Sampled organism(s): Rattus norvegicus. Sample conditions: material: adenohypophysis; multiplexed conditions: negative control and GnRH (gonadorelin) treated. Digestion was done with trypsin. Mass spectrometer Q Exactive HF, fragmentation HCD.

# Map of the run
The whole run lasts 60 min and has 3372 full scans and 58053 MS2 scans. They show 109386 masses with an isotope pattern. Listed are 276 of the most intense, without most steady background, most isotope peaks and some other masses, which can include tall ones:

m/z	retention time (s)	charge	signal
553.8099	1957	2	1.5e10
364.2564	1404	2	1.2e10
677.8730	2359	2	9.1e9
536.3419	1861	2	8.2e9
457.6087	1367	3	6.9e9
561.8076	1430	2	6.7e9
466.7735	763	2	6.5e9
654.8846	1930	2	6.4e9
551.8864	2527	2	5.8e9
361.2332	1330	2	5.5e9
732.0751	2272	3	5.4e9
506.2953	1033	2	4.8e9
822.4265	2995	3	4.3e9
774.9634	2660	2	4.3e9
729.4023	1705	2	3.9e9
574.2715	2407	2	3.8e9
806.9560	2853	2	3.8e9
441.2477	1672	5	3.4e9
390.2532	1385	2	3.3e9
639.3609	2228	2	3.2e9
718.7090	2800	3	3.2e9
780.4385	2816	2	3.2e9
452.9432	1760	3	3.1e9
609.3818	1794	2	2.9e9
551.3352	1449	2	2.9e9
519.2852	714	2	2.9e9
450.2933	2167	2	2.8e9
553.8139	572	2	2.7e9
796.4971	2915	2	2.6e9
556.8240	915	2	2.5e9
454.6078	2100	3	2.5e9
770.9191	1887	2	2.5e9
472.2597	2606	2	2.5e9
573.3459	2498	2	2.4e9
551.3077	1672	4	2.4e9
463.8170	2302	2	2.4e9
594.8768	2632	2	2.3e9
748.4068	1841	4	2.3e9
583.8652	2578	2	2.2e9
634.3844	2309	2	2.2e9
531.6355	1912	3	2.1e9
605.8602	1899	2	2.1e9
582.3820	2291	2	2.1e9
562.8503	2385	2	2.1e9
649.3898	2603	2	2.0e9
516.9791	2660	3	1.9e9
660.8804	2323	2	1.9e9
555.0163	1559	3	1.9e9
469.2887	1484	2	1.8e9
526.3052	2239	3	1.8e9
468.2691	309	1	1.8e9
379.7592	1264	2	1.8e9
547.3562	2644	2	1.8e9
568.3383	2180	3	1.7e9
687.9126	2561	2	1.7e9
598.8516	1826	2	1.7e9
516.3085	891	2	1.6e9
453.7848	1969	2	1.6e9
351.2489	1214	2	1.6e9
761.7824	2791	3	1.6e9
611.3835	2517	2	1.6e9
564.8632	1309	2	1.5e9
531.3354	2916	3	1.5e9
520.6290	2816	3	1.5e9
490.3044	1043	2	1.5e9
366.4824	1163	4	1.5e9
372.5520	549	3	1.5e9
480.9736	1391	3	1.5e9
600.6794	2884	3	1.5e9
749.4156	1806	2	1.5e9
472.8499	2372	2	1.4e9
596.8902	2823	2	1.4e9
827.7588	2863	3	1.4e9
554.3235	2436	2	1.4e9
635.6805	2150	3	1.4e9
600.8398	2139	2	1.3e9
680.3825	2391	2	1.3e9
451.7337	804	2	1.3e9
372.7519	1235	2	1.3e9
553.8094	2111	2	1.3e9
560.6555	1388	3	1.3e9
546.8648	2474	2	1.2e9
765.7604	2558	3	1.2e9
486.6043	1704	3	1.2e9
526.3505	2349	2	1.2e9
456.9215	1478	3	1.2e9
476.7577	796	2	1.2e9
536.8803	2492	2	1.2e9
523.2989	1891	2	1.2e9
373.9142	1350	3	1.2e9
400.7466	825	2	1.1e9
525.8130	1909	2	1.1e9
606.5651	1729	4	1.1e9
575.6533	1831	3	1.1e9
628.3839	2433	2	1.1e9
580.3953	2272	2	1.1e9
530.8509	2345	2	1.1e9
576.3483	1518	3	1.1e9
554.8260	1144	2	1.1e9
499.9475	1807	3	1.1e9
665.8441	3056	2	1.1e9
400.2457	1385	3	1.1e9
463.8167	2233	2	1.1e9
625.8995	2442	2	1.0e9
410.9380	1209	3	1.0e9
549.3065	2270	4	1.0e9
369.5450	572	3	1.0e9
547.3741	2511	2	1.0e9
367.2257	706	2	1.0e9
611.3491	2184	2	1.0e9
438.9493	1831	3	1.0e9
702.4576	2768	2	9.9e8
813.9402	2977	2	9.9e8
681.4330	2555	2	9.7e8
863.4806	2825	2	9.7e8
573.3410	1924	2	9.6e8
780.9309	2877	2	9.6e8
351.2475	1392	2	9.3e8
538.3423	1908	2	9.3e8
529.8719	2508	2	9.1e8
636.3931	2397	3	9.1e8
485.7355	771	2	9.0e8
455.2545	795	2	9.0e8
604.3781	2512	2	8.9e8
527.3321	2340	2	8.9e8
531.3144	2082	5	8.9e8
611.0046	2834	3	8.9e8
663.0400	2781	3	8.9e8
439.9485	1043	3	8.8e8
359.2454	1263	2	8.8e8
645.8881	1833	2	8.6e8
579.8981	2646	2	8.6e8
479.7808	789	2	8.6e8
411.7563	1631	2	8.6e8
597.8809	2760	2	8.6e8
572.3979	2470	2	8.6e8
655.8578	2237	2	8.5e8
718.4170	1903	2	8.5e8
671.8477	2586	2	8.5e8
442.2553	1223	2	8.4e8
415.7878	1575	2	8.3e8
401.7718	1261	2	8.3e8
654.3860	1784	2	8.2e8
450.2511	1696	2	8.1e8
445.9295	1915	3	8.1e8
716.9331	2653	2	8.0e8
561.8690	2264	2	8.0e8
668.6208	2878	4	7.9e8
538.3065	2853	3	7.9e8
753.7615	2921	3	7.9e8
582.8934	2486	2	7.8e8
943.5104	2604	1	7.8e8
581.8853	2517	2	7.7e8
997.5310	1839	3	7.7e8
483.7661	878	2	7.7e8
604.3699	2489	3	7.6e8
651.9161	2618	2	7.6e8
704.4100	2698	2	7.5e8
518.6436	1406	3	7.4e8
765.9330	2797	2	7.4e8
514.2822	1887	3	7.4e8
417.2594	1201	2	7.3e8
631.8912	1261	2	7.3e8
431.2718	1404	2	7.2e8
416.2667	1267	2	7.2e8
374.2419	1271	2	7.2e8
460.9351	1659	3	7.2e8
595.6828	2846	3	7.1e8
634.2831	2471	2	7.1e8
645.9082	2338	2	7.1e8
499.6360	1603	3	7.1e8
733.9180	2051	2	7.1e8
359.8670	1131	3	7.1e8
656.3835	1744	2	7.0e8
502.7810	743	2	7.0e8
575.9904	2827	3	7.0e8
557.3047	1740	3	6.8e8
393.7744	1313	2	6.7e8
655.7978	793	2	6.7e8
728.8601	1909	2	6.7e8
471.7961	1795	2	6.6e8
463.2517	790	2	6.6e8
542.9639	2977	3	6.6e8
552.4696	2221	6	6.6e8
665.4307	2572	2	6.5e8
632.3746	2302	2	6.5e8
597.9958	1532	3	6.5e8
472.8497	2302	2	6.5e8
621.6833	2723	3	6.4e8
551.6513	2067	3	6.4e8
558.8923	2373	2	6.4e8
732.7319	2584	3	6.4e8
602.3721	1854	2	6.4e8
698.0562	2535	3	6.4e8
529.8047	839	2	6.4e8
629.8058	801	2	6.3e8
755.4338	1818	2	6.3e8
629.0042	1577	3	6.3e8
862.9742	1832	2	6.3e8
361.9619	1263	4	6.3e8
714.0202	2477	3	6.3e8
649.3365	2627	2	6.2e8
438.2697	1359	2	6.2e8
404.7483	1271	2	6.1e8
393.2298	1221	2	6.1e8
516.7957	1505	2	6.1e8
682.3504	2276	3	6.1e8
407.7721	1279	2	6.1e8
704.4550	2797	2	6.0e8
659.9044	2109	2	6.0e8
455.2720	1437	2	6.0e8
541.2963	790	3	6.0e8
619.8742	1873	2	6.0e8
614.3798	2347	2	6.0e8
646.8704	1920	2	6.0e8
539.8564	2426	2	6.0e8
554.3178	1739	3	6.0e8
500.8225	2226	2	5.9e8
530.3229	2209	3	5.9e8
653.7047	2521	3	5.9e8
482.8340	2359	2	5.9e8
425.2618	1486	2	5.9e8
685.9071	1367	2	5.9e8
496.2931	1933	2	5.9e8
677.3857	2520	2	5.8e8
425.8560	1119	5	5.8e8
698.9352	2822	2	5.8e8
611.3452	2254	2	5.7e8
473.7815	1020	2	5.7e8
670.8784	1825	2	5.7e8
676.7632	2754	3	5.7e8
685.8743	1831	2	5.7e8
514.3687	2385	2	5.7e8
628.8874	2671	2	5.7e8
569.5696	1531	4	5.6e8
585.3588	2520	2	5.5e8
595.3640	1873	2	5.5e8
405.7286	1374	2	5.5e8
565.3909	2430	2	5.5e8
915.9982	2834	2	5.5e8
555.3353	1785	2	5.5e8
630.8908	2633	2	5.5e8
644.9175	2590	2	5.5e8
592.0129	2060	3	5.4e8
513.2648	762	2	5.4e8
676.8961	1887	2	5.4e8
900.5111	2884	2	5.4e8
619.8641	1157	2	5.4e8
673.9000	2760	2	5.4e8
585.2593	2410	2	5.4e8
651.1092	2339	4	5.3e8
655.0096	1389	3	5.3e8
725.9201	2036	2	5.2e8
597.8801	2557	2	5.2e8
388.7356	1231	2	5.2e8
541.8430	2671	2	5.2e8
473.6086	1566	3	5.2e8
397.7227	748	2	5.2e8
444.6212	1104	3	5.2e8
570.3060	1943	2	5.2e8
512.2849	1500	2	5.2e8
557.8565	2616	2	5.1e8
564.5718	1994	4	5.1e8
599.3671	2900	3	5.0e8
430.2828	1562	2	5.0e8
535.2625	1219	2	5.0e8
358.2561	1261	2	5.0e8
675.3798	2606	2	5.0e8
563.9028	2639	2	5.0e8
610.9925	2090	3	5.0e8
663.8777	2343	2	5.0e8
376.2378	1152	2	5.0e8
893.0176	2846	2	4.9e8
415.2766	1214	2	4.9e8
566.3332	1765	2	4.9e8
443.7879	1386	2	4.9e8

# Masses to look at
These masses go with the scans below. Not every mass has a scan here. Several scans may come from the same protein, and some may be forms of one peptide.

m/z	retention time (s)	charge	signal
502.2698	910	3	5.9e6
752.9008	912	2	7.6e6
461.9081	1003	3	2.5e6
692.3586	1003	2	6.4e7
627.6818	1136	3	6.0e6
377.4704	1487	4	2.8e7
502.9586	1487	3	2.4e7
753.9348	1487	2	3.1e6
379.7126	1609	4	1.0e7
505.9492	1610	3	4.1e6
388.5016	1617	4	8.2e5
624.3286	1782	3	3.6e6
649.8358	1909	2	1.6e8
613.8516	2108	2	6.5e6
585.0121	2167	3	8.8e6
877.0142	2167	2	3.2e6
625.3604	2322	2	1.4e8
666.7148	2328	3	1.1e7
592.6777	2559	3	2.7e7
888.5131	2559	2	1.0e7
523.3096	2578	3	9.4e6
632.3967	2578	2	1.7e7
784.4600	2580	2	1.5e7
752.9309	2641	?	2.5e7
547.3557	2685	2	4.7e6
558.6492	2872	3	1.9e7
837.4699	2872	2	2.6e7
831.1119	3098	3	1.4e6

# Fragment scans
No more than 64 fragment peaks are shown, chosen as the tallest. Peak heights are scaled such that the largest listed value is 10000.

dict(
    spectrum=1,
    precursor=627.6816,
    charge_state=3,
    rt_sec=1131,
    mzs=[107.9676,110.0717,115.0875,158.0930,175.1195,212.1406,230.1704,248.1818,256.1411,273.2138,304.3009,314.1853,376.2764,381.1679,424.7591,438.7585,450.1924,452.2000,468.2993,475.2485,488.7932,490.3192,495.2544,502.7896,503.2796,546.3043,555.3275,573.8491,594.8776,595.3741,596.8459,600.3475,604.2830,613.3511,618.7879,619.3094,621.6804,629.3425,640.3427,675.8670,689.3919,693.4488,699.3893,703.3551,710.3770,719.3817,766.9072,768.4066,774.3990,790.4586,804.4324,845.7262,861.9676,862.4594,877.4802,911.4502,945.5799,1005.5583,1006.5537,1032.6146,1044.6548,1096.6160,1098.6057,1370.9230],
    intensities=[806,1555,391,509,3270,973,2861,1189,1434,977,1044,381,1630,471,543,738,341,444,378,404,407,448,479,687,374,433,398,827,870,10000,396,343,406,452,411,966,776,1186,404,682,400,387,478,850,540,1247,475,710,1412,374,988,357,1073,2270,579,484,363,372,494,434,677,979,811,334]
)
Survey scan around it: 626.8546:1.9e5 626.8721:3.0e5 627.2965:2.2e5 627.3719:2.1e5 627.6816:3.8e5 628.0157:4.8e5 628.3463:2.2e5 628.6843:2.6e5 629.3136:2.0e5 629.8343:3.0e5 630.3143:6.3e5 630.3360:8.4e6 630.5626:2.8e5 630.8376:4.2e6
Peak identities: 175.1195: y1+ +R, 689.3919: y7+, 790.4586: y8+ +T, 877.4802: y9+ +S, 1005.5583: y10+ +Q, 503.2796: y10++, 438.7585: b3++ +(+229.16)-K(+229.16)C(+57.02)E, 502.7896: b4++ +Q, 546.3043: b5++ +S, 640.3427: b7++ +TS, 675.8670: b8++ +A, 719.3817: b9++ +S, 804.4324: b11++ +LG, 158.0930: y1-NH3+, 314.1853: y3-NH3+, 710.3770: b9-H2O++, 766.9072: b10-H2O++, 621.6804: prec-H2O+++, 230.1704: cleaved tag
Likeliest peptide: (+229.16)-K(+229.16)C(+57.02)EQSTSASLGVR [99%]
Protein: Inositol hexakisphosphate kinase 1 (Ip6k1, Q9ESM0)

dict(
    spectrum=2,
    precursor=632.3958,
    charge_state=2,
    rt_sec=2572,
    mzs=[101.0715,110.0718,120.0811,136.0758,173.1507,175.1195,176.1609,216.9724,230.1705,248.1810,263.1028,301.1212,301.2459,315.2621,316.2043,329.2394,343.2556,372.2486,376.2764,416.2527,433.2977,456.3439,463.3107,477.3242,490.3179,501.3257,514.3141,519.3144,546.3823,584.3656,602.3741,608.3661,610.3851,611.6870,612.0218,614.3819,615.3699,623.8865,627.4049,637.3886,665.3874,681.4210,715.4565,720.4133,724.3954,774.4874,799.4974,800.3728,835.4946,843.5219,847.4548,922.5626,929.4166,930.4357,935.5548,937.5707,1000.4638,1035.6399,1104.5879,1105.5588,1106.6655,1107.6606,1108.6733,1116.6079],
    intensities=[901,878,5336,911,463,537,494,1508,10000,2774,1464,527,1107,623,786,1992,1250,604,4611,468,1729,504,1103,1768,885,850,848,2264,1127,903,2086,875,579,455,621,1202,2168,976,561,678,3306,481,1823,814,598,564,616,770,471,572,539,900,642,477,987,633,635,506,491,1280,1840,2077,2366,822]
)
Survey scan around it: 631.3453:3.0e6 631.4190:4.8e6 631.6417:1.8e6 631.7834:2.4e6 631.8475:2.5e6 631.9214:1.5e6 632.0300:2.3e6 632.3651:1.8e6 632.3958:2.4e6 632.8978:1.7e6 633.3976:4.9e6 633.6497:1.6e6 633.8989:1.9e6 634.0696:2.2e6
Peak identities: 376.2764: y1+ +K(+229.16), 433.2977: y2+ +G, 490.3179: y3+ +G, 637.3886: y4+ +F, 372.2486: b2+ +(+229.16)-AA, 514.3141: b4+ +AA, 627.4049: b5+ +L, 623.8865: prec-NH3++, 120.0811: F immonium, 230.1705: cleaved tag
Likeliest peptide: (+229.16)-AAAALFGGK(+229.16) [99%]
Protein: Serine/threonine-protein kinase PLK2 (Plk2, Q9R012)

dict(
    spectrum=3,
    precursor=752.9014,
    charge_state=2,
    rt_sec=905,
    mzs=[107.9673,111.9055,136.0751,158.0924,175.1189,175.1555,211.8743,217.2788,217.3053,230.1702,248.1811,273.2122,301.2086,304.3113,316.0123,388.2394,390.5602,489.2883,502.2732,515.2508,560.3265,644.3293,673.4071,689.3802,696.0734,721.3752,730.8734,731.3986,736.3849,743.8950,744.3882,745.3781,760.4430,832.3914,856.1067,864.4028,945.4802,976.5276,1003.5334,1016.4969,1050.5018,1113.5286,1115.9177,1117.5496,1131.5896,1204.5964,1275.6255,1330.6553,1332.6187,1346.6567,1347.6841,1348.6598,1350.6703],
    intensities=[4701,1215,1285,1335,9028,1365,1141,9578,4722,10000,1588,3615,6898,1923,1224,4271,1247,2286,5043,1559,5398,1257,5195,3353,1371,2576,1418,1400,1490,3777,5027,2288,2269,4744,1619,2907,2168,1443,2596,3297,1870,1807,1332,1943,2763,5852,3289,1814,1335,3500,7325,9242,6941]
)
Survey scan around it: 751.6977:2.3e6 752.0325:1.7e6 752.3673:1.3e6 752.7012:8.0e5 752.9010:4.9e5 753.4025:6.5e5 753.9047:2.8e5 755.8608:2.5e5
Peak identities: 175.1189: y1+ +R, 502.2732: y4+ +QQA, 832.3914: y7+ +SNE, 945.4802: y8+ +L, 1016.4969: y9+ +A, 1117.5496: y10+ +T, 1204.5964: y11+ +S, 301.2086: b1+ +(+229.16)-A, 388.2394: b2+ +S, 489.2883: b3+ +T, 560.3265: b4+ +A, 673.4071: b5+ +L, 760.4430: b6+ +S, 1003.5334: b8+ +NE, 1131.5896: b9+ +Q, 158.0924: y1-NH3+, 273.2122: a1+, 743.8950: prec-H2O++, 744.3882: prec-NH3++, 230.1702: cleaved tag
Likeliest peptide: (+229.16)-ASTALSNEQQAR [99%]
Protein: Nucleoprotein TPR (Tpr, F1MA98)

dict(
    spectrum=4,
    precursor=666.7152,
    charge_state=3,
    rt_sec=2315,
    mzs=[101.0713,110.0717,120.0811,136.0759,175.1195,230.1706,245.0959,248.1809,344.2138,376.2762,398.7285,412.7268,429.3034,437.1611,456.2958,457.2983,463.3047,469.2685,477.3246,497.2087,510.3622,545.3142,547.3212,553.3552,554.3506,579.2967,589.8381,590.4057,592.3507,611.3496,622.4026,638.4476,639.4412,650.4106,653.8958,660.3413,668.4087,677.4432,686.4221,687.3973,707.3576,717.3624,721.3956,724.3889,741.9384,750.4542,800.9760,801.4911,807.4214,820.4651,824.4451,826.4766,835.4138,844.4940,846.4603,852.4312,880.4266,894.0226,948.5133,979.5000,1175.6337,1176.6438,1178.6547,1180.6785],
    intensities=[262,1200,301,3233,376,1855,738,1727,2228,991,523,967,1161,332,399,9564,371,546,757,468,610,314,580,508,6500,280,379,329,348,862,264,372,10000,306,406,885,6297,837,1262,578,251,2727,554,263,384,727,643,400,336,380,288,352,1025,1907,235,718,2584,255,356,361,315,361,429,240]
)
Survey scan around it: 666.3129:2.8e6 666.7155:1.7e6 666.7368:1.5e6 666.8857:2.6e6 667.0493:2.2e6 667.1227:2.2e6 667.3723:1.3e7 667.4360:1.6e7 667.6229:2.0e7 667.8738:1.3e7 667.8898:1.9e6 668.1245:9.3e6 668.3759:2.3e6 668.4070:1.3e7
Peak identities: 376.2762: y1+ +K(+229.16), 463.3047: y2+ +S, 592.3507: y3+ +E, 721.3956: y4+ +E, 820.4651: y5+ +V, 948.5133: y6+ +Q, 687.3973: b4+, 824.4451: b5+ +H, 412.7268: b5++, 469.2685: b6++ +L, 1178.6547: b8+ +LQ, 589.8381: b8++, 554.3506: b3-H2O+, 807.4214: b5-NH3+, 101.0713: Q immonium, 110.0717: H immonium, 230.1706: cleaved tag
Likeliest peptide: (+229.16)-TIQDHLLQVEESK(+229.16) [99%]
Protein: Nucleoprotein TPR (Tpr, F1MA98)

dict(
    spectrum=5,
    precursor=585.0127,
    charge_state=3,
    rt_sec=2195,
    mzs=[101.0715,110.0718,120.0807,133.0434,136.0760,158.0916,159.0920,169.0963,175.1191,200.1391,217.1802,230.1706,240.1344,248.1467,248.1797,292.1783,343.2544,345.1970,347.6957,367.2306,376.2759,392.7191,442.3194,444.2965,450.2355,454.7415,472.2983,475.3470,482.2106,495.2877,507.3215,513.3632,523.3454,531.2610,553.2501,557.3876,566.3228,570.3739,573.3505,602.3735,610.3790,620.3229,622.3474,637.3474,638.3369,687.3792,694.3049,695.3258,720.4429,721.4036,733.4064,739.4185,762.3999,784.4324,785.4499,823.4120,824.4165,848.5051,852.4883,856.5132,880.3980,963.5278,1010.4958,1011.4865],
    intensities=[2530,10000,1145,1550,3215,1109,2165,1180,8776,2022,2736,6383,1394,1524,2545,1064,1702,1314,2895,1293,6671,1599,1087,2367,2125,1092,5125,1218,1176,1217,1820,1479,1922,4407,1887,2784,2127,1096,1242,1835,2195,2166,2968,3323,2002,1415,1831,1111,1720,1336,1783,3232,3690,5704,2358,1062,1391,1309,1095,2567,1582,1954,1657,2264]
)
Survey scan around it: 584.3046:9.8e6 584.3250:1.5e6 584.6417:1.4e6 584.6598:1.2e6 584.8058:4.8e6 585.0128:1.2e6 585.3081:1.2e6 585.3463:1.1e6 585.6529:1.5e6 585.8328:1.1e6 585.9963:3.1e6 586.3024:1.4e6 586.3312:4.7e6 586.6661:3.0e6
Peak identities: 175.1191: y1+ +R, 687.3792: y6+, 784.4324: y7+ +P, 392.7191: y7++, 343.2544: b1+ +(+229.16)-L, 442.3194: b2+ +V, 856.5132: b6+, 158.0916: y1-NH3+, 101.0715: Q immonium, 230.1706: cleaved tag
Likeliest peptide: (+229.16)-LVQSQALPPSSLQR [99%]
Protein: Nicastrin (Ncstn, Q8CGU6)
Likely co-fragmented peptide: (+229.16)-DADYWLR [z=2] - 531.2610: b3+, 637.3474: y4+, 823.4120: y6+, 880.3980: b5+

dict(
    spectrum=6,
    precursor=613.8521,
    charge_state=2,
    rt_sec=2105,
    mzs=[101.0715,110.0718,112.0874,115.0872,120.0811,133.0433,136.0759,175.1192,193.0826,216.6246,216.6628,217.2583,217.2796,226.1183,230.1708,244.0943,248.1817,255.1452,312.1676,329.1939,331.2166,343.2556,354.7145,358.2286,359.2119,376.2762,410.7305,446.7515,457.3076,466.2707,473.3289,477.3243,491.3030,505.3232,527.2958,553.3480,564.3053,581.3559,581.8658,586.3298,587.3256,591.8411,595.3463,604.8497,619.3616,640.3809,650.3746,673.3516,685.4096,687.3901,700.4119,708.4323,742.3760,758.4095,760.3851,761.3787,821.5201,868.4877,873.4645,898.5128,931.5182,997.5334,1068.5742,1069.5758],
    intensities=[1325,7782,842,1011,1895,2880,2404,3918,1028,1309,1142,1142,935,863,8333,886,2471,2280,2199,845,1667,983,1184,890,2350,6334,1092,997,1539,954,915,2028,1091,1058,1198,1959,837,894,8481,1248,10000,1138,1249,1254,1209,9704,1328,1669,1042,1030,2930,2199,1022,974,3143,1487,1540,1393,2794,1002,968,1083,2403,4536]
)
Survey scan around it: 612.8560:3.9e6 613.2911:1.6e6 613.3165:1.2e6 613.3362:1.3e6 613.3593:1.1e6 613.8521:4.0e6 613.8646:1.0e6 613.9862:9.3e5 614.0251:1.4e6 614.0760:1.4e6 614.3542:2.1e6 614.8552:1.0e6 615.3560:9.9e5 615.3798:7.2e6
Peak identities: 175.1192: y1+ +R, 329.1939: y3+ +GP, 527.2958: y5+ +PT, 640.3809: y6+ +L, 868.4877: y8+ +LD, 359.2119: b1+ +(+229.16)-E, 587.3256: b3+ +LD, 700.4119: b4+ +L, 898.5128: b6+ +PT, 255.1452: y2-NH3+, 312.1676: y3-NH3+, 331.2166: a1+, 604.8497: prec-H2O++, 112.0874: R-NH3 immonium, 230.1708: cleaved tag
Likeliest peptide: (+229.16)-ELDLPTGPR [99%]
Protein: Telomerase protein component 1 (Tep1, O08653)

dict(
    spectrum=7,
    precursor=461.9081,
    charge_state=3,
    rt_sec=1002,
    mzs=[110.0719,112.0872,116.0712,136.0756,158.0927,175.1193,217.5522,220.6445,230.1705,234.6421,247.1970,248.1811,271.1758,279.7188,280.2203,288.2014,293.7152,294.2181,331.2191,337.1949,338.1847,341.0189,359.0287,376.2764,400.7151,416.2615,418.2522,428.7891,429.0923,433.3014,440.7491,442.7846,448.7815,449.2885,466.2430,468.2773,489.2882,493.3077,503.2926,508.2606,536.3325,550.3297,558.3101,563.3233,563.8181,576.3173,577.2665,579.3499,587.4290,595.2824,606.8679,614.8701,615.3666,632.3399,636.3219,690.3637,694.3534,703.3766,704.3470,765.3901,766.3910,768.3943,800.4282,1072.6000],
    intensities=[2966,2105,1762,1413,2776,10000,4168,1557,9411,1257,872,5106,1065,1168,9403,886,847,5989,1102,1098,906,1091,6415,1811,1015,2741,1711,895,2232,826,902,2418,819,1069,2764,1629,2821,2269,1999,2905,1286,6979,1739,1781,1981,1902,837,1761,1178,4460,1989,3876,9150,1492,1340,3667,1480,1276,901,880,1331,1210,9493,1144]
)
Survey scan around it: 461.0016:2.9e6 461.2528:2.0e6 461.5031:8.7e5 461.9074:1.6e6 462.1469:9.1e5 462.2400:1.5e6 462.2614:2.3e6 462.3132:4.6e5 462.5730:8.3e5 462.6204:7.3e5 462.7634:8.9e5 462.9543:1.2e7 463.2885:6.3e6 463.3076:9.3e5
Peak identities: 175.1193: y1+ +R, 338.1847: y2+ +Y, 466.2430: y3+ +Q, 595.2824: y4+ +E, 694.3534: y5+ +V, 331.2191: b1+ +(+229.16)-T, 418.2522: b2+ +S, 489.2882: b3+ +A, 576.3173: b4+ +S, 690.3637: b5+ +N, 158.0927: y1-NH3+, 558.3101: b4-H2O+, 112.0872: R-NH3 immonium, 136.0756: Y immonium, 230.1705: cleaved tag
Likeliest peptide: (+229.16)-TSASNVEQYR [99%]
Protein: Nucleoprotein TPR (Tpr, F1MA98)

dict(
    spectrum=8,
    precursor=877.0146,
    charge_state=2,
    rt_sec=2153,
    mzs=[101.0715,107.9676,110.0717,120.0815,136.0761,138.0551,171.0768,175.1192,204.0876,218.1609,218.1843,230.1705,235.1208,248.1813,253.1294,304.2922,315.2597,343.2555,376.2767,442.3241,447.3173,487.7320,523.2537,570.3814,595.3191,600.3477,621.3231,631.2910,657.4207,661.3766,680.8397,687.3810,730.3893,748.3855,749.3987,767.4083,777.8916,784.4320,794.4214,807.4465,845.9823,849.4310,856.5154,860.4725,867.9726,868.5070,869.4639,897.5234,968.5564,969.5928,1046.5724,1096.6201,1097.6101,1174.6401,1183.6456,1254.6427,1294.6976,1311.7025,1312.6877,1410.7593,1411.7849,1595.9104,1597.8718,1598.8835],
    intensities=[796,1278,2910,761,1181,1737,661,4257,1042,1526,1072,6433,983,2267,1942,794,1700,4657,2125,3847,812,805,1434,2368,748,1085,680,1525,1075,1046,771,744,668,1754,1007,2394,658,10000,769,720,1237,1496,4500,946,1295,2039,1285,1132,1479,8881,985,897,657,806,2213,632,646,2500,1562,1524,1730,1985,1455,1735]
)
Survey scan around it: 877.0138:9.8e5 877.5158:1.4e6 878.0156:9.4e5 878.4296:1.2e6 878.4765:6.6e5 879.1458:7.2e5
Same neutral mass as scan 5, in a different charge state. The peaks in common include scan 5's b1+, b2+, b6+, y1+, y6+ and y7+.
Peak identities: 175.1192: y1+ +R, 687.3810: y6+, 784.4320: y7+ +P, 897.5234: y8+ +L, 968.5564: y9+ +A, 1096.6201: y10+ +Q, 1183.6456: y11+ +S, 1311.7025: y12+ +Q, 1410.7593: y13+ +V, 343.2555: b1+ +(+229.16)-L, 442.3241: b2+ +V, 570.3814: b3+ +Q, 657.4207: b4+ +S, 856.5154: b6+ +QA, 969.5928: b7+ +L, 767.4083: y7-NH3+, 1294.6976: y12-NH3+, 315.2597: a1+, 868.5070: prec-NH3++, 101.0715: Q immonium, 230.1705: cleaved tag
Likeliest peptide: (+229.16)-LVQSQALPPSSLQR [99%]
Protein: Nicastrin (Ncstn, Q8CGU6)

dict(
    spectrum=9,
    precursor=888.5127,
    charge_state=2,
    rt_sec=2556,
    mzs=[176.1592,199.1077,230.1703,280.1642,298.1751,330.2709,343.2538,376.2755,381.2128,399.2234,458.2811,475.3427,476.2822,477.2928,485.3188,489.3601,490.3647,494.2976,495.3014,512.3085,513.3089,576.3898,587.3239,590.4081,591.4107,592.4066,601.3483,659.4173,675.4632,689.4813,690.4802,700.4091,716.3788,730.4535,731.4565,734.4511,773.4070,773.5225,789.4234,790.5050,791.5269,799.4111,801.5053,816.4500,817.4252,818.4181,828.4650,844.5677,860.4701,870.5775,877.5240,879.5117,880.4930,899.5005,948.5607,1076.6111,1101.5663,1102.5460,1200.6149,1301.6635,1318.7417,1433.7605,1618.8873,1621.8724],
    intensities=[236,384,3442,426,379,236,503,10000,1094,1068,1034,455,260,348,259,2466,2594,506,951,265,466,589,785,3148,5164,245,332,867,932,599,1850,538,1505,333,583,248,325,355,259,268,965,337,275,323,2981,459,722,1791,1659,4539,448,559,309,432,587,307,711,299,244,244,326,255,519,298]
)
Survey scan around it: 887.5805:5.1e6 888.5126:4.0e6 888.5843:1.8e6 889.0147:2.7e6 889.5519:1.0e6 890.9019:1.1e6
Peak identities: 376.2755: y1+ +K(+229.16), 475.3427: y2+ +V, 576.3898: y3+ +T, 675.4632: y4+ +V, 877.5240: y6+ +SD, 948.5607: y7+ +A, 1076.6111: y8+ +Q, 1318.7417: y10+ +EL, 1433.7605: y11+ +D, 343.2538: b1+ +(+229.16)-L, 458.2811: b2+ +D, 587.3239: b3+ +E, 700.4091: b4+ +L, 828.4650: b5+ +Q, 899.5005: b6+ +A, 1101.5663: b8+ +SD, 1200.6149: b9+ +V, 1301.6635: b10+ +T, 879.5117: prec-H2O++, 230.1703: cleaved tag
Likeliest peptide: (+229.16)-LDELQASDVTVK(+229.16) [99%]
Protein: Nucleoprotein TPR (Tpr, F1MA98)

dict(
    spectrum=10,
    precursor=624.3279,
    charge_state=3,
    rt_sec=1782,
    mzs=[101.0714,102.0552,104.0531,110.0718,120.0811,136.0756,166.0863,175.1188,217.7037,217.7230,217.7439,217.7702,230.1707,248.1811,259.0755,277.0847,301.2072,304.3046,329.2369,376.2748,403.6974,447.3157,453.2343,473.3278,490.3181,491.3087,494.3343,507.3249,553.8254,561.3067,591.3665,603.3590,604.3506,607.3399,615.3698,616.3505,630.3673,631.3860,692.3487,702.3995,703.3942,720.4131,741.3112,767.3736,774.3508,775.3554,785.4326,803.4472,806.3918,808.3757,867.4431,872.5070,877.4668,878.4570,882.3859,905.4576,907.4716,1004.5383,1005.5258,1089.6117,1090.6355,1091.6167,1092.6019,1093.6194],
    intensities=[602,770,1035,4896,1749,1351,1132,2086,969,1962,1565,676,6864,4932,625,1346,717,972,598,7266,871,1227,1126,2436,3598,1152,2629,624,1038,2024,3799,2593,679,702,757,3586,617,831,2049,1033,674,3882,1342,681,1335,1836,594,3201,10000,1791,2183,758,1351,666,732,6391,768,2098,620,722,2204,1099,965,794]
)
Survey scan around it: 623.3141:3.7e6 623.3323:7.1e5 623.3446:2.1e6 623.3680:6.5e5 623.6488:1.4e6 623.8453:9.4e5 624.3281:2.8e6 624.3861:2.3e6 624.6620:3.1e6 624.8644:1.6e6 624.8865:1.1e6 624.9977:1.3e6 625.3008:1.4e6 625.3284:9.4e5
Peak identities: 376.2748: y1+ +K(+229.16), 490.3181: y2+ +N, 591.3665: y3+ +T, 720.4131: y4+ +E, 867.4431: y5+ +M(+15.99), 561.3067: b3+ +(+229.16)-TET, 692.3487: b4+ +M, 806.3918: b5+ +N, 905.4576: b6+ +V, 702.3995: y4-H2O+, 803.4472: y5-CH4SO+, 877.4668: a6+, 102.0552: E immonium, 104.0531: M immonium, 230.1707: cleaved tag
Likeliest peptide: (+229.16)-TETMNVVM(+15.99)ETNK(+229.16) [99%]
Protein: Nucleoprotein TPR (Tpr, F1MA98)

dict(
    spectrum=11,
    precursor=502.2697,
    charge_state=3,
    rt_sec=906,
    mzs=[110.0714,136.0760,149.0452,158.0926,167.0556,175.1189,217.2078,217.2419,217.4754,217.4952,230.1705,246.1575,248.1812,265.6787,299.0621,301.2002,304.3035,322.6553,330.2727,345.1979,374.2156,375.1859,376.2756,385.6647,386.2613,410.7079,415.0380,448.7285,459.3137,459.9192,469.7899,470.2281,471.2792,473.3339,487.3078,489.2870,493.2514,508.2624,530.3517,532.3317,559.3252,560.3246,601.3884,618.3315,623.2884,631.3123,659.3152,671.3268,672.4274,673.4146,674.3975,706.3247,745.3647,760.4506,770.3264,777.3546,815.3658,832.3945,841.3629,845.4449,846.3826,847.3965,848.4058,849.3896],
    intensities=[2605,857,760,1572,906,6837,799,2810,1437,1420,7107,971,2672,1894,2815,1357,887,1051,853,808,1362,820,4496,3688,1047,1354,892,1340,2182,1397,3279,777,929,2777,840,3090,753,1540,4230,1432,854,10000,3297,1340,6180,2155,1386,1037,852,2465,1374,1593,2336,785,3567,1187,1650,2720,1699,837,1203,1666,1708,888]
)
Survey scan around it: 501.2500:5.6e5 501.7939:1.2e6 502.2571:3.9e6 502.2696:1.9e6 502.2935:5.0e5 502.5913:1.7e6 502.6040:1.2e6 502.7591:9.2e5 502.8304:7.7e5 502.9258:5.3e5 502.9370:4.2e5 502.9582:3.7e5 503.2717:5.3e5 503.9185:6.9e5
The same neutral mass as scan 3, at another charge and at about the same time. Shared peaks include that scan's b3+, b4+, b5+, b6+, y1+ and y7+.
Peak identities: 175.1189: y1+ +R, 246.1575: y2+ +A, 374.2156: y3+ +Q, 631.3123: y5+ +EQ, 745.3647: y6+ +N, 832.3945: y7+ +S, 489.2870: b3+ +(+229.16)-AST, 560.3246: b4+ +A, 673.4146: b5+ +L, 760.4506: b6+ +S, 158.0926: y1-NH3+, 815.3658: y7-NH3+, 471.2792: b3-H2O+, 532.3317: a4+, 230.1705: cleaved tag
Likeliest peptide: (+229.16)-ASTALSNEQQAR [99%]
Protein: Nucleoprotein TPR (Tpr, F1MA98)

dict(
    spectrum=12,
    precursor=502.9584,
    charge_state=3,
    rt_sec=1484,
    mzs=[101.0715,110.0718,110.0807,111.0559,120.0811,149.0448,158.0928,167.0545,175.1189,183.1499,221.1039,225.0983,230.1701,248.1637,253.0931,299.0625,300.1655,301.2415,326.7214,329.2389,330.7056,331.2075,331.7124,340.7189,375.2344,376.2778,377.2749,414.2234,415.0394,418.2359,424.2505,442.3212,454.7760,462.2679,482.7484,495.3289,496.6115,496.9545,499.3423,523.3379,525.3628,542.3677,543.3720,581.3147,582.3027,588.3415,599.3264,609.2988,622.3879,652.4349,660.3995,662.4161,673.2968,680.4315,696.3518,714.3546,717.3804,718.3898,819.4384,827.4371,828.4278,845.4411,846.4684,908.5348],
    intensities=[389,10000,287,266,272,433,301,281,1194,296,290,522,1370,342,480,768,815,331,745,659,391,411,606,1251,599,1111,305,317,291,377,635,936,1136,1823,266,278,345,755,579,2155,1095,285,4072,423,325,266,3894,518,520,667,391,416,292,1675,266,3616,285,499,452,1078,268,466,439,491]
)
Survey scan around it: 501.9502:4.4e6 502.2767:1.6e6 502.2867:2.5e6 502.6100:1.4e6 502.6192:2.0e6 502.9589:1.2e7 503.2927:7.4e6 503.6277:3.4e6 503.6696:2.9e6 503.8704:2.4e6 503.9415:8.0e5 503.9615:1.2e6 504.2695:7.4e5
Peak identities: 175.1189: y1+ +R, 375.2344: y3+ +LS, 462.2679: y4+ +S, 599.3264: y5+ +H, 300.1655: y5++, 714.3546: y6+ +D, 827.4371: y7+ +I, 414.2234: y7++, 482.7484: y8++ +H, 329.2389: b1+ +(+229.16)-V, 442.3212: b2+ +L, 543.3720: b3+ +T, 680.4315: b4+ +H, 340.7189: b4++, 908.5348: b6+ +ID, 454.7760: b6++, 158.0928: y1-NH3+, 581.3147: y5-H2O+, 582.3027: y5-NH3+, 696.3518: y6-H2O+, 525.3628: b3-H2O+, 662.4161: b4-H2O+, 331.7124: b4-H2O++, 301.2415: a1+, 652.4349: a4+, 496.9545: prec-H2O+++, 225.0983: int HS, 253.0931: int DH, 110.0718: H immonium, 230.1701: cleaved tag
Likeliest peptide: (+229.16)-VLTHIDHSLSR [99%]
Protein: Methionine--tRNA ligase, cytoplasmic (Mars1, D3Z941)

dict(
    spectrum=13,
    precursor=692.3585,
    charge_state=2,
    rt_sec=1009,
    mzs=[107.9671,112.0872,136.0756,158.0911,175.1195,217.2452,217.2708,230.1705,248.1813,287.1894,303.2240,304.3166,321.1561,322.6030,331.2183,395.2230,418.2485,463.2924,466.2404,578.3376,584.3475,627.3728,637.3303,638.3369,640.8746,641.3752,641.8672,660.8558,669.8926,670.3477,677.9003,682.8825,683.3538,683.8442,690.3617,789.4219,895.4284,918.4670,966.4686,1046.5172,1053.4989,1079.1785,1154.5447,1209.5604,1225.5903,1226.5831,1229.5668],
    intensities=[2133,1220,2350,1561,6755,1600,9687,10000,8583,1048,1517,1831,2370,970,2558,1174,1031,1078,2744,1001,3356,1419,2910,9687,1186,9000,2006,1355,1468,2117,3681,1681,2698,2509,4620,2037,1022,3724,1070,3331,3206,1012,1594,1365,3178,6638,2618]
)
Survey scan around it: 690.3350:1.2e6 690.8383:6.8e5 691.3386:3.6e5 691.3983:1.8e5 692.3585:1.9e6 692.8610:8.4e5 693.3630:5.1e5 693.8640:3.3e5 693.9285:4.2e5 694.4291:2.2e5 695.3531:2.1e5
The same neutral mass as scan 7, in a different charge state and at about the same time. The peaks in common include scan 7's b1+, b2+, b5+, y1+ and y3+.
Peak identities: 175.1195: y1+ +R, 466.2404: y3+ +QY, 895.4284: y7+, 966.4686: y8+ +A, 1053.4989: y9+ +S, 331.2183: b1+ +(+229.16)-T, 418.2485: b2+ +S, 690.3617: b5+ +ASN, 789.4219: b6+ +V, 918.4670: b7+ +E, 1046.5172: b8+ +Q, 158.0911: y1-NH3+, 321.1561: y2-NH3+, 303.2240: a1+, 683.3538: prec-H2O++, 683.8442: prec-NH3++, 112.0872: R-NH3 immonium, 136.0756: Y immonium, 230.1705: cleaved tag
Likeliest peptide: (+229.16)-TSASNVEQYR [99%]
Protein: Nucleoprotein TPR (Tpr, F1MA98)

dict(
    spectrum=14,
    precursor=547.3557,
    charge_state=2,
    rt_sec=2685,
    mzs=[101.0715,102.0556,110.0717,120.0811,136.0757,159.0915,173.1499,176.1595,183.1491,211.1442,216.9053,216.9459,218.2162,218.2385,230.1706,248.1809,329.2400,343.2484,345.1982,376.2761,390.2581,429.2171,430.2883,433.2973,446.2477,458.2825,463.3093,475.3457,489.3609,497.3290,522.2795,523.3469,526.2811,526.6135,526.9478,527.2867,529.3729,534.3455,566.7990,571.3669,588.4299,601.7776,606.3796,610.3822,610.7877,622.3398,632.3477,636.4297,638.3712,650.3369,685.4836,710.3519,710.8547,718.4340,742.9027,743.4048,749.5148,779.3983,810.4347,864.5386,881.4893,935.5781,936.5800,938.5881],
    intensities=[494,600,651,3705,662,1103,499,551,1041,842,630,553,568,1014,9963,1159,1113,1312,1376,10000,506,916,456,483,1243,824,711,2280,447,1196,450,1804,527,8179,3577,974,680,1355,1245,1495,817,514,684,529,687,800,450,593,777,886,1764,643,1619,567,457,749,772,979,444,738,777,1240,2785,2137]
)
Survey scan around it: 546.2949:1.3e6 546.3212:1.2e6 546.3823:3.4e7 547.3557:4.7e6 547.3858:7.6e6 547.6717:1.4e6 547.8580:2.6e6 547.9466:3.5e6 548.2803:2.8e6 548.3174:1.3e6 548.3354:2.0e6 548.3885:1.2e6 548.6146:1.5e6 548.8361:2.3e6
Peak identities: -
Likeliest peptide: no confident match

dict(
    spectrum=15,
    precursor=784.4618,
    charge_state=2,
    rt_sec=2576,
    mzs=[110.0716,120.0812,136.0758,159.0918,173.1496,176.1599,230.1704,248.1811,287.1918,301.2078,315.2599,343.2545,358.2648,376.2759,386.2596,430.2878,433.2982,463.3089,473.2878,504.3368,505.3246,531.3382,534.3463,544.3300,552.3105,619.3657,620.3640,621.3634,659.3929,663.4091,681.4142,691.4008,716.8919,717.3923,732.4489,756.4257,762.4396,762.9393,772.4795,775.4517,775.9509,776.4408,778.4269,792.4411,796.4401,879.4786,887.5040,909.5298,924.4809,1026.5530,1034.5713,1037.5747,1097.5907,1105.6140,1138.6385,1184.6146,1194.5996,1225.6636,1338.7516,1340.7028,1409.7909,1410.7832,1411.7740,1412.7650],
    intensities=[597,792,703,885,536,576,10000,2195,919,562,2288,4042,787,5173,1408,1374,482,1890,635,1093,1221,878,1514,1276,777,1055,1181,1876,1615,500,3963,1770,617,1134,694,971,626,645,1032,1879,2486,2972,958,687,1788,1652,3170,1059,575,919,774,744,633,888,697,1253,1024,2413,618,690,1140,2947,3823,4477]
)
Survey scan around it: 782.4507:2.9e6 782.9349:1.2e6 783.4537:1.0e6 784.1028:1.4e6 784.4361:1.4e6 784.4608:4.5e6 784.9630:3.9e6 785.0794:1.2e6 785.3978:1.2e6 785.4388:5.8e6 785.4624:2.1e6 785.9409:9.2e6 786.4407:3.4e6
Peak identities: 376.2759: y1+ +K(+229.16), 463.3089: y2+ +S, 534.3463: y3+ +A, 681.4142: y4+ +F, 796.4401: y5+ +D, 909.5298: y6+ +L, 1037.5747: y7+ +Q, 1138.6385: y8+ +T, 1225.6636: y9+ +S, 343.2545: b1+ +(+229.16)-I, 430.2878: b2+ +S, 531.3382: b3+ +T, 659.3929: b4+ +Q, 772.4795: b5+ +L, 887.5040: b6+ +D, 1034.5713: b7+ +F, 1105.6140: b8+ +A, 358.2648: y1-H2O+, 663.4091: y4-H2O+, 778.4269: y5-H2O+, 315.2599: a1+, 775.4517: prec-H2O++, 775.9509: prec-NH3++, 120.0812: F immonium, 230.1704: cleaved tag
Likeliest peptide: (+229.16)-ISTQLDFASK(+229.16) [99%]
Protein: Nucleoprotein TPR (Tpr, F1MA98)
Likely co-fragmented peptide: (+229.16)-GVSAFSTWEK(+229.16) [z=2] - 386.2596: b2+, 544.3300: b4+, 691.4008: b5+, 792.4411: y4+, 879.4786: b7+, 1026.5530: y6+, 1097.5907: y7+, 1184.6146: y8+, 1194.5996: b9+

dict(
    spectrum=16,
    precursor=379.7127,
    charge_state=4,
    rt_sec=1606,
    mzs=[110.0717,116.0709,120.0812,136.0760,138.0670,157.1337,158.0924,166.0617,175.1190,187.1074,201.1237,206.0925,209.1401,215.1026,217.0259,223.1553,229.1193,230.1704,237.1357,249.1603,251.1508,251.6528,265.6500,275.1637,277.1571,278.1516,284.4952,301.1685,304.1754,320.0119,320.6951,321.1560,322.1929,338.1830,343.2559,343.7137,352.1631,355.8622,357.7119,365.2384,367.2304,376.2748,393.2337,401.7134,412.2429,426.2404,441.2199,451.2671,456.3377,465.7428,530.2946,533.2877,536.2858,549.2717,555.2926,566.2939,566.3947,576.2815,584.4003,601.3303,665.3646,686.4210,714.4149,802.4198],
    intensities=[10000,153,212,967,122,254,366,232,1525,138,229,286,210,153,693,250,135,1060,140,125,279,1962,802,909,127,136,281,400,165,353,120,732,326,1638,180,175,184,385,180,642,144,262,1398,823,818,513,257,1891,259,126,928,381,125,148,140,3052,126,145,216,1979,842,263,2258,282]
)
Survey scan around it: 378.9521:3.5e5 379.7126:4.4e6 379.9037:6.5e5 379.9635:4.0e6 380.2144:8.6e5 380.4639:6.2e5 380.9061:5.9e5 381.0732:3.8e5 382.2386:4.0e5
Peak identities: 175.1190: y1+ +R, 338.1830: y2+ +Y, 451.2671: y3+ +I, 566.2939: y4+ +D, 665.3646: y5+ +V, 802.4198: y6+ +H, 401.7134: y6++, 393.2337: b1+ +(+229.16)-Y, 530.2946: b2+ +H, 265.6500: b2++, 601.3303: b3+ +A, 301.1685: b3++, 714.4149: b4+ +I, 357.7119: b4++, 426.2404: b5++ +H, 284.4952: b5+++, 533.2877: b7++ +VD, 355.8622: b7+++, 158.0924: y1-NH3+, 321.1560: y2-NH3+, 549.2717: y4-NH3+, 365.2384: a1+, 686.4210: a4+, 187.1074: int VD-CO, 201.1237: int DI-CO, 209.1401: int HV-CO, 215.1026: int VD, 223.1553: int IH-CO, 229.1193: int DI, 237.1357: int HV, 249.1603: int IY-CO, 251.1508: int IH, 277.1571: int IY, 352.1631: int HVD, 110.0717: H immonium, 136.0760: Y immonium, 230.1704: cleaved tag
Likeliest peptide: (+229.16)-YHAIHVDIYR [99%]
Protein: Methionine--tRNA ligase, cytoplasmic (Mars1, D3Z941)

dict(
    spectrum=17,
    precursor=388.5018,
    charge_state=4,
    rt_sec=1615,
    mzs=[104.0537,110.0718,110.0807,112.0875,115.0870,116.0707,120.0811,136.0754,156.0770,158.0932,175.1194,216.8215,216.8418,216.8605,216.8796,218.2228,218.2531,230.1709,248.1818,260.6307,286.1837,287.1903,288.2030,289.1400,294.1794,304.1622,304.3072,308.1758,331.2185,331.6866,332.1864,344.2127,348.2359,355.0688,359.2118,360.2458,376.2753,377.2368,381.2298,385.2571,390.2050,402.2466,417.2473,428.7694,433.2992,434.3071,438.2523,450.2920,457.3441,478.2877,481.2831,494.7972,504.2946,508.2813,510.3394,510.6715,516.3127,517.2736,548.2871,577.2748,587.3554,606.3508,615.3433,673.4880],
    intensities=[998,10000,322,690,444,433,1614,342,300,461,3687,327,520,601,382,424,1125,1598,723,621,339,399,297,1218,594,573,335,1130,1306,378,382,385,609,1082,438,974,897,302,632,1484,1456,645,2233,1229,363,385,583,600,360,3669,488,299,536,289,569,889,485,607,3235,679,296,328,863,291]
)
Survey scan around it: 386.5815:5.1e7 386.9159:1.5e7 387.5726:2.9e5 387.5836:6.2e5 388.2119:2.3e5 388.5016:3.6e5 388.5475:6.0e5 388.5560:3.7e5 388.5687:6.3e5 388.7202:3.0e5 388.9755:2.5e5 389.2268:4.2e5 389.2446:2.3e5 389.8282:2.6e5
Peak identities: -
Likeliest peptide: no confident match

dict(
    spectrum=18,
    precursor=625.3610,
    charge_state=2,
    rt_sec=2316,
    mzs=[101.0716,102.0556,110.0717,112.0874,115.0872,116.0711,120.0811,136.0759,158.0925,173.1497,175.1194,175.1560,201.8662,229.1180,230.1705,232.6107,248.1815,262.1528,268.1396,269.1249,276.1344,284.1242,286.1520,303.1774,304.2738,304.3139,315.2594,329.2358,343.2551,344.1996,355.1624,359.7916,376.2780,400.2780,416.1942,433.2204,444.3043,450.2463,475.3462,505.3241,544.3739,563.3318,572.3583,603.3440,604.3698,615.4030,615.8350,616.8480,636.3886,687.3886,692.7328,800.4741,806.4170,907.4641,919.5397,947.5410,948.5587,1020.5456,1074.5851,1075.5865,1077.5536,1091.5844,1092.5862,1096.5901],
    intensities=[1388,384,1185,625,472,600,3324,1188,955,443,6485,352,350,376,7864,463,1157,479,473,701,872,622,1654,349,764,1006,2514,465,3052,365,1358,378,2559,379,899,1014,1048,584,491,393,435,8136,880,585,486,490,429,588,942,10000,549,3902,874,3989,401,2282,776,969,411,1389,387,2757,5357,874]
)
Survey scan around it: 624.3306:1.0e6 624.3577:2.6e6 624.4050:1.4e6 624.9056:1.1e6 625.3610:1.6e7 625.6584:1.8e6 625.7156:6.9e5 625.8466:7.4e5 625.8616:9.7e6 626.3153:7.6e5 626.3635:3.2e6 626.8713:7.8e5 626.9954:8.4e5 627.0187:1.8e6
Peak identities: 175.1194: y1+ +R, 303.1774: y2+ +Q, 450.2463: y3+ +F, 563.3318: y4+ +I, 806.4170: y6+ +QD, 907.4641: y7+ +T, 343.2551: b1+ +(+229.16)-I, 444.3043: b2+ +T, 572.3583: b3+ +Q, 687.3886: b4+ +D, 800.4741: b5+ +I, 947.5410: b6+ +F, 158.0925: y1-NH3+, 286.1520: y2-NH3+, 433.2204: y3-NH3+, 315.2594: a1+, 616.8480: prec-NH3++, 229.1180: int DI, 276.1344: int FQ, 101.0716: Q immonium, 112.0874: R-NH3 immonium, 120.0811: F immonium, 230.1705: cleaved tag
Likeliest peptide: (+229.16)-ITQDIFQR [99%]
Protein: Methionine--tRNA ligase, cytoplasmic (Mars1, D3Z941)

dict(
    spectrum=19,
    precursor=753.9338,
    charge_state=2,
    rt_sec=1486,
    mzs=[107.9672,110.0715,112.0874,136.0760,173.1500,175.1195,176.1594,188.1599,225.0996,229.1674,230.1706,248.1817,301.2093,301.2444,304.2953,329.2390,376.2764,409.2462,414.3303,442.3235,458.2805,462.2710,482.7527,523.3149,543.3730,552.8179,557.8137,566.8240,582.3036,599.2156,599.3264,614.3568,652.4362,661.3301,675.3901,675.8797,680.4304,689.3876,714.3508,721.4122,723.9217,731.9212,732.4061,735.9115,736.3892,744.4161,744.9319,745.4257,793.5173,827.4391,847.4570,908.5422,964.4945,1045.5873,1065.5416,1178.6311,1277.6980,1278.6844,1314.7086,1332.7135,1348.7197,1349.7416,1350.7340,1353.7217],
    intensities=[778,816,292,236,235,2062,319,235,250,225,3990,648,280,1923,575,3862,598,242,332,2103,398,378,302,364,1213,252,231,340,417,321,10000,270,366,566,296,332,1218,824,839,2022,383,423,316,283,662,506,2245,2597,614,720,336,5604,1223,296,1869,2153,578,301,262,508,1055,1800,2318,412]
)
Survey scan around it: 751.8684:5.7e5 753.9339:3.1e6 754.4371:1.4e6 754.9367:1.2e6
The same neutral mass as scan 12, in a different charge state and at about the same time. The peaks in common include scan 12's b4+, b6+, y1+, y4+, y5+, y6+, y7+ and y8++.
Peak identities: 175.1195: y1+ +R, 462.2710: y4+ +SLS, 599.3264: y5+ +H, 714.3508: y6+ +D, 827.4391: y7+ +I, 964.4945: y8+ +H, 482.7527: y8++, 1065.5416: y9+ +T, 1178.6311: y10+ +L, 329.2390: b1+ +(+229.16)-V, 442.3235: b2+ +L, 543.3730: b3+ +T, 680.4304: b4+ +H, 793.5173: b5+ +I, 908.5422: b6+ +D, 566.8240: b8++ +HS, 582.3036: y5-NH3+, 557.8137: b8-H2O++, 614.3568: b9-H2O++, 301.2444: a1+, 414.3303: a2+, 652.4362: a4+, 744.9319: prec-H2O++, 745.4257: prec-NH3++, 225.0996: int HS, 110.0715: H immonium, 112.0874: R-NH3 immonium, 230.1706: cleaved tag
Likeliest peptide: (+229.16)-VLTHIDHSLSR [99%]
Protein: Methionine--tRNA ligase, cytoplasmic (Mars1, D3Z941)

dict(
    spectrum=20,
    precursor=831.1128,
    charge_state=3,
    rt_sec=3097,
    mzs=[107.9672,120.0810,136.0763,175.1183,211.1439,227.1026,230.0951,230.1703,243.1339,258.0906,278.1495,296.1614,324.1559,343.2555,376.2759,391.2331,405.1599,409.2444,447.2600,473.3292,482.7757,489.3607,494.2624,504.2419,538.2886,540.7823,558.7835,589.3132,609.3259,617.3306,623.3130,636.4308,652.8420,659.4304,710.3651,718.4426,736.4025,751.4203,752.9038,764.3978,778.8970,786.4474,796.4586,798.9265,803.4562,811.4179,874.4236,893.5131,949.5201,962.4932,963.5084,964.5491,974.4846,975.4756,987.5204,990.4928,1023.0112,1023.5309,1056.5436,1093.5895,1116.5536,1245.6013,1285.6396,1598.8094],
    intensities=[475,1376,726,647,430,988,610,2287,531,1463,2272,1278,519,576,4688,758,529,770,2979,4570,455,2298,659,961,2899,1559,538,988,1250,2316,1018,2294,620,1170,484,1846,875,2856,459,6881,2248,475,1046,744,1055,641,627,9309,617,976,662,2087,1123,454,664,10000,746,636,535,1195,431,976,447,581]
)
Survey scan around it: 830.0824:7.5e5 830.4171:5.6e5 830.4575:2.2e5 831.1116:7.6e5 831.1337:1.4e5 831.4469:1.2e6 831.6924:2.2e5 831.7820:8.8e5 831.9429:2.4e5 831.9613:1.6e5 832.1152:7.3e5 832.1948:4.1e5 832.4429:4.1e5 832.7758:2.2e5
Peak identities: 376.2759: y1+ +K(+229.16), 489.3607: y2+ +L, 636.4308: y3+ +F, 796.4586: y4+ +C(+57.02), 893.5131: y5+ +P, 447.2600: y5++, 964.5491: y6+ +A, 482.7757: y6++, 1093.5895: y7+ +E, 751.4203: y11++, 504.2419: b2+ +(+229.16)-NC(+57.02), 617.3306: b3+ +L, 764.3978: b4+ +F, 990.4928: b6+ +PE, 1285.6396: b9+ +PPT, 1598.8094: b12+ +IEA, 736.4025: a4+, 962.4932: a6+, 227.1026: int PE, 230.0951: int PC(+57.02)-CO, 243.1339: int IE, 258.0906: int PC(+57.02), 278.1495: int PPT-H2O, 296.1614: int PPT, 324.1559: int PEP, 405.1599: int PC(+57.02)F, 409.2444: int PPTI, 538.2886: int PPTIE, 609.3259: int PPTIEA, 120.0810: F immonium, 230.1703: cleaved tag
Likeliest peptide: (+229.16)-NC(+57.02)LFPEPPTIEAPC(+57.02)FLK(+229.16) [99%]
Protein: Telomerase protein component 1 (Tep1, O08653)

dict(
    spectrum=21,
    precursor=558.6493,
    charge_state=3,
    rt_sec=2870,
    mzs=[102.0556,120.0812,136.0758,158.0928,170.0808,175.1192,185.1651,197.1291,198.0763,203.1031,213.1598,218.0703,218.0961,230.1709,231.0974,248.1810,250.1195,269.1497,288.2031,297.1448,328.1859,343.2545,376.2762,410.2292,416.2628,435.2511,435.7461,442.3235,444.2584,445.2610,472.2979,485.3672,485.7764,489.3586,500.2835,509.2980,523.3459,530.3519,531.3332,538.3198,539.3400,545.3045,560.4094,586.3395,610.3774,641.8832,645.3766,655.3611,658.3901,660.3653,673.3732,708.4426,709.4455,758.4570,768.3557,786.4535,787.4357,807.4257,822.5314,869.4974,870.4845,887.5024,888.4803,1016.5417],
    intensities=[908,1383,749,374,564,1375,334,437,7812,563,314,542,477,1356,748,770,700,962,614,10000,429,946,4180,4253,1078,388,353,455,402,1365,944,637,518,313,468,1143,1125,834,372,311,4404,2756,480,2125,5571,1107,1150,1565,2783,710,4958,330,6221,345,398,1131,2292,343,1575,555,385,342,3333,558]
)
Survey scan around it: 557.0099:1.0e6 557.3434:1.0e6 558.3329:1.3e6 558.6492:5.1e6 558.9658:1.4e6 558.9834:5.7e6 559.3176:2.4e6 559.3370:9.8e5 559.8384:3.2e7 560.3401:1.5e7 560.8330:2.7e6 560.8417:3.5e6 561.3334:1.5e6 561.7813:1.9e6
Peak identities: 175.1192: y1+ +R, 288.2031: y2+ +L, 416.2628: y3+ +Q, 545.3045: y4+ +E, 658.3901: y5+ +L, 787.4357: y6+ +E, 888.4803: y7+ +T, 343.2545: b1+ +(+229.16)-L, 472.2979: b2+ +E, 586.3395: b3+ +N, 673.3732: b4+ +S, 786.4535: b5+ +L, 887.5024: b6+ +T, 1016.5417: b7+ +E, 158.0928: y1-NH3+, 655.3611: b4-H2O+, 869.4974: b6-H2O+, 870.4845: b6-NH3+, 645.3766: a4+, 758.4570: a5+, 102.0556: E immonium, 230.1709: cleaved tag
Likeliest peptide: (+229.16)-LENSLTELEQLR [99%]
Protein: Nucleoprotein TPR (Tpr, F1MA98)

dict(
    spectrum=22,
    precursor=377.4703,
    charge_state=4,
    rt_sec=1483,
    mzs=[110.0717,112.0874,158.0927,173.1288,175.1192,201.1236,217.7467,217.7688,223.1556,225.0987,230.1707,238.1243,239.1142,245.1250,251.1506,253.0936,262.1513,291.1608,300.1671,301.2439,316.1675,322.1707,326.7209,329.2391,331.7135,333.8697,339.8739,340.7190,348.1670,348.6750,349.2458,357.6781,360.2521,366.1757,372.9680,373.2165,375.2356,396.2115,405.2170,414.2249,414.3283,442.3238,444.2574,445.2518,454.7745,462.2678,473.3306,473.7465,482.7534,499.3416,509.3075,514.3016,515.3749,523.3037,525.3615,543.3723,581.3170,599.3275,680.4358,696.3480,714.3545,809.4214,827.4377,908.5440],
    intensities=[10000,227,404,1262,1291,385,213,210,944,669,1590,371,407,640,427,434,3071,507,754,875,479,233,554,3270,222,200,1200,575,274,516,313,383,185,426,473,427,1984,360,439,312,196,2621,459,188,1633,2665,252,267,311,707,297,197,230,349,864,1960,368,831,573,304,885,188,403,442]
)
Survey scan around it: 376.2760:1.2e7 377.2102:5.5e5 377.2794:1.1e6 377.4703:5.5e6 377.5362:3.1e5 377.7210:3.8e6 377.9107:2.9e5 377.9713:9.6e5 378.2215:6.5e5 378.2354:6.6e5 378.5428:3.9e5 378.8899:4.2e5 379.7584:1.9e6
Same neutral mass as scan 19, in a different charge state and at about the same time. Shared peaks include that scan's b4+, b6+, y1+, y4+, y5+, y6+, y7+ and y8++.
Peak identities: 175.1192: y1+ +R, 262.1513: y2+ +S, 375.2356: y3+ +L, 462.2678: y4+ +S, 599.3275: y5+ +H, 300.1671: y5++, 714.3545: y6+ +D, 357.6781: y6++, 827.4377: y7+ +I, 414.2249: y7++, 482.7534: y8++ +H, 322.1707: y8+++, 329.2391: b1+ +(+229.16)-V, 442.3238: b2+ +L, 543.3723: b3+ +T, 680.4358: b4+ +H, 340.7190: b4++, 908.5440: b6+ +ID, 454.7745: b6++, 523.3037: b7++ +H, 158.0927: y1-NH3+, 245.1250: y2-NH3+, 444.2574: y4-H2O+, 581.3170: y5-H2O+, 291.1608: y5-H2O++, 696.3480: y6-H2O+, 348.6750: y6-H2O++, 809.4214: y7-H2O+, 405.2170: y7-H2O++, 473.7465: y8-H2O++, 525.3615: b3-H2O+, 331.7135: b4-H2O++, 514.3016: b7-H2O++, 301.2439: a1+, 414.3283: a2+, 515.3749: a3+, 372.9680: prec-H2O++++, 373.2165: prec-NH3++++, 173.1288: int SL-CO, 201.1236: int SL, 223.1556: int HI-CO, 225.0987: int HS, 239.1142: int TH, 251.1506: int HI, 253.0936: int DH, 366.1757: int HID, 110.0717: H immonium, 112.0874: R-NH3 immonium, 230.1707: cleaved tag
Likeliest peptide: (+229.16)-VLTHIDHSLSR [99%]
Protein: Methionine--tRNA ligase, cytoplasmic (Mars1, D3Z941)

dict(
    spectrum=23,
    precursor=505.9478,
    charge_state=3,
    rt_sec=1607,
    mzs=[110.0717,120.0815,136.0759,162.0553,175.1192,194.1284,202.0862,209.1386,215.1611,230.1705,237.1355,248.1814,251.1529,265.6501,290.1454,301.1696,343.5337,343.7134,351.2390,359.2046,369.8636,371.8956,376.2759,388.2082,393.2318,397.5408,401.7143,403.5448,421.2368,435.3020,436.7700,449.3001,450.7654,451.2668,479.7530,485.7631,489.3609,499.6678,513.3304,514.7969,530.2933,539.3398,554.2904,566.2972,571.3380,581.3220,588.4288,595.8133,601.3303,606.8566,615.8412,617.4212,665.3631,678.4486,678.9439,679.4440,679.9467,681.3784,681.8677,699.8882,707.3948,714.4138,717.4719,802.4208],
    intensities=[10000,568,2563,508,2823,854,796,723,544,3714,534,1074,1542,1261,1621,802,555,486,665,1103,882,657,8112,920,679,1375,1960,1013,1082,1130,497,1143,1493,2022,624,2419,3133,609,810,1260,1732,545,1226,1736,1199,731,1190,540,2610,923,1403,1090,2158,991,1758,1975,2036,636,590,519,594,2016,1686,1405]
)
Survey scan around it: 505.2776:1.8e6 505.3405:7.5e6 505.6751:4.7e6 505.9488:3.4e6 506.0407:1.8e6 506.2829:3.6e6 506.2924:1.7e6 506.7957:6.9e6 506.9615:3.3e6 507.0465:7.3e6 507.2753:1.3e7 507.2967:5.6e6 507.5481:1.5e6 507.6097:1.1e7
The same neutral mass as scan 16, in a different charge state and at about the same time. The peaks in common include that scan's b3++, b4+, y1+, y3+, y4+, y5+, y6+ and y6++.
Peak identities: 175.1192: y1+ +R, 451.2668: y3+ +IY, 566.2972: y4+ +D, 665.3631: y5+ +V, 802.4208: y6+ +H, 401.7143: y6++, 393.2318: b1+ +(+229.16)-Y, 530.2933: b2+ +H, 265.6501: b2++, 601.3303: b3+ +A, 301.1696: b3++, 714.4138: b4+ +I, 110.0717: H immonium, 136.0759: Y immonium, 230.1705: cleaved tag
Likeliest peptide: (+229.16)-YHAIHVDIYR [99%]
Protein: Methionine--tRNA ligase, cytoplasmic (Mars1, D3Z941)

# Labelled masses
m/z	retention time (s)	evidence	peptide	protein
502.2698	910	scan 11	(+229.16)-ASTALSNEQQAR	Tpr
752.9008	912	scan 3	(+229.16)-ASTALSNEQQAR	Tpr
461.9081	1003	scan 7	(+229.16)-TSASNVEQYR	Tpr
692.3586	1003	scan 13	(+229.16)-TSASNVEQYR	Tpr
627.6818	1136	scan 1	(+229.16)-K(+229.16)C(+57.02)EQSTSASLGVR	Ip6k1
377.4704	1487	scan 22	(+229.16)-VLTHIDHSLSR	Mars1
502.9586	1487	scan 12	(+229.16)-VLTHIDHSLSR	Mars1
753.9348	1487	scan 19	(+229.16)-VLTHIDHSLSR	Mars1
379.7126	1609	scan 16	(+229.16)-YHAIHVDIYR	Mars1
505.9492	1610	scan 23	(+229.16)-YHAIHVDIYR	Mars1
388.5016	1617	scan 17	unknown	-
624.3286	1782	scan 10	(+229.16)-TETMNVVM(+15.99)ETNK(+229.16)	Tpr
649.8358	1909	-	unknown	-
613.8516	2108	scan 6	(+229.16)-ELDLPTGPR	Tep1
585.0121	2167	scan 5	(+229.16)-LVQSQALPPSSLQR	Ncstn
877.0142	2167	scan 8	(+229.16)-LVQSQALPPSSLQR	Ncstn
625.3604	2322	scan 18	(+229.16)-ITQDIFQR	Mars1
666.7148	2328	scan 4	(+229.16)-TIQDHLLQVEESK(+229.16)	Tpr
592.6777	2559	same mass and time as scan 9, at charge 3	(+229.16)-LDELQASDVTVK(+229.16)	Tpr
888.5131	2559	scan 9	(+229.16)-LDELQASDVTVK(+229.16)	Tpr
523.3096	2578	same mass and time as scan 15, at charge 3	(+229.16)-ISTQLDFASK(+229.16)	Tpr
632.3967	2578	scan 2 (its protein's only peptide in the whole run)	(+229.16)-AAAALFGGK(+229.16)	Plk2 (rests on one peptide)
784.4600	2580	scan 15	(+229.16)-ISTQLDFASK(+229.16)	Tpr
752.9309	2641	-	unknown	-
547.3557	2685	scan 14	unknown	-
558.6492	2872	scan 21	(+229.16)-LENSLTELEQLR	Tpr
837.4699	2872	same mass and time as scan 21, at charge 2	(+229.16)-LENSLTELEQLR	Tpr
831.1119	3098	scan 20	(+229.16)-NC(+57.02)LFPEPPTIEAPC(+57.02)FLK(+229.16)	Tep1

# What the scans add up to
- Scans 3, 4, 7, 9, 10, 11, 13, 15 and 21: 7 peptides of Nucleoprotein TPR (Tpr, F1MA98). These scans cover residues 166-177, 323-335, 583-594, 714-723, 957-966, 1054-1065 and 1266-1277 of its 2360 residues.
- Scans 6 and 20: 2 peptides of Telomerase protein component 1 (Tep1, O08653). These scans cover residues 148-173 of its 2629 residues.
- Scans 12, 16, 18, 19, 22 and 23: 3 peptides of Methionine--tRNA ligase, cytoplasmic (Mars1, D3Z941). These scans cover residues 120-130, 338-347 and 367-374 of its 979 residues.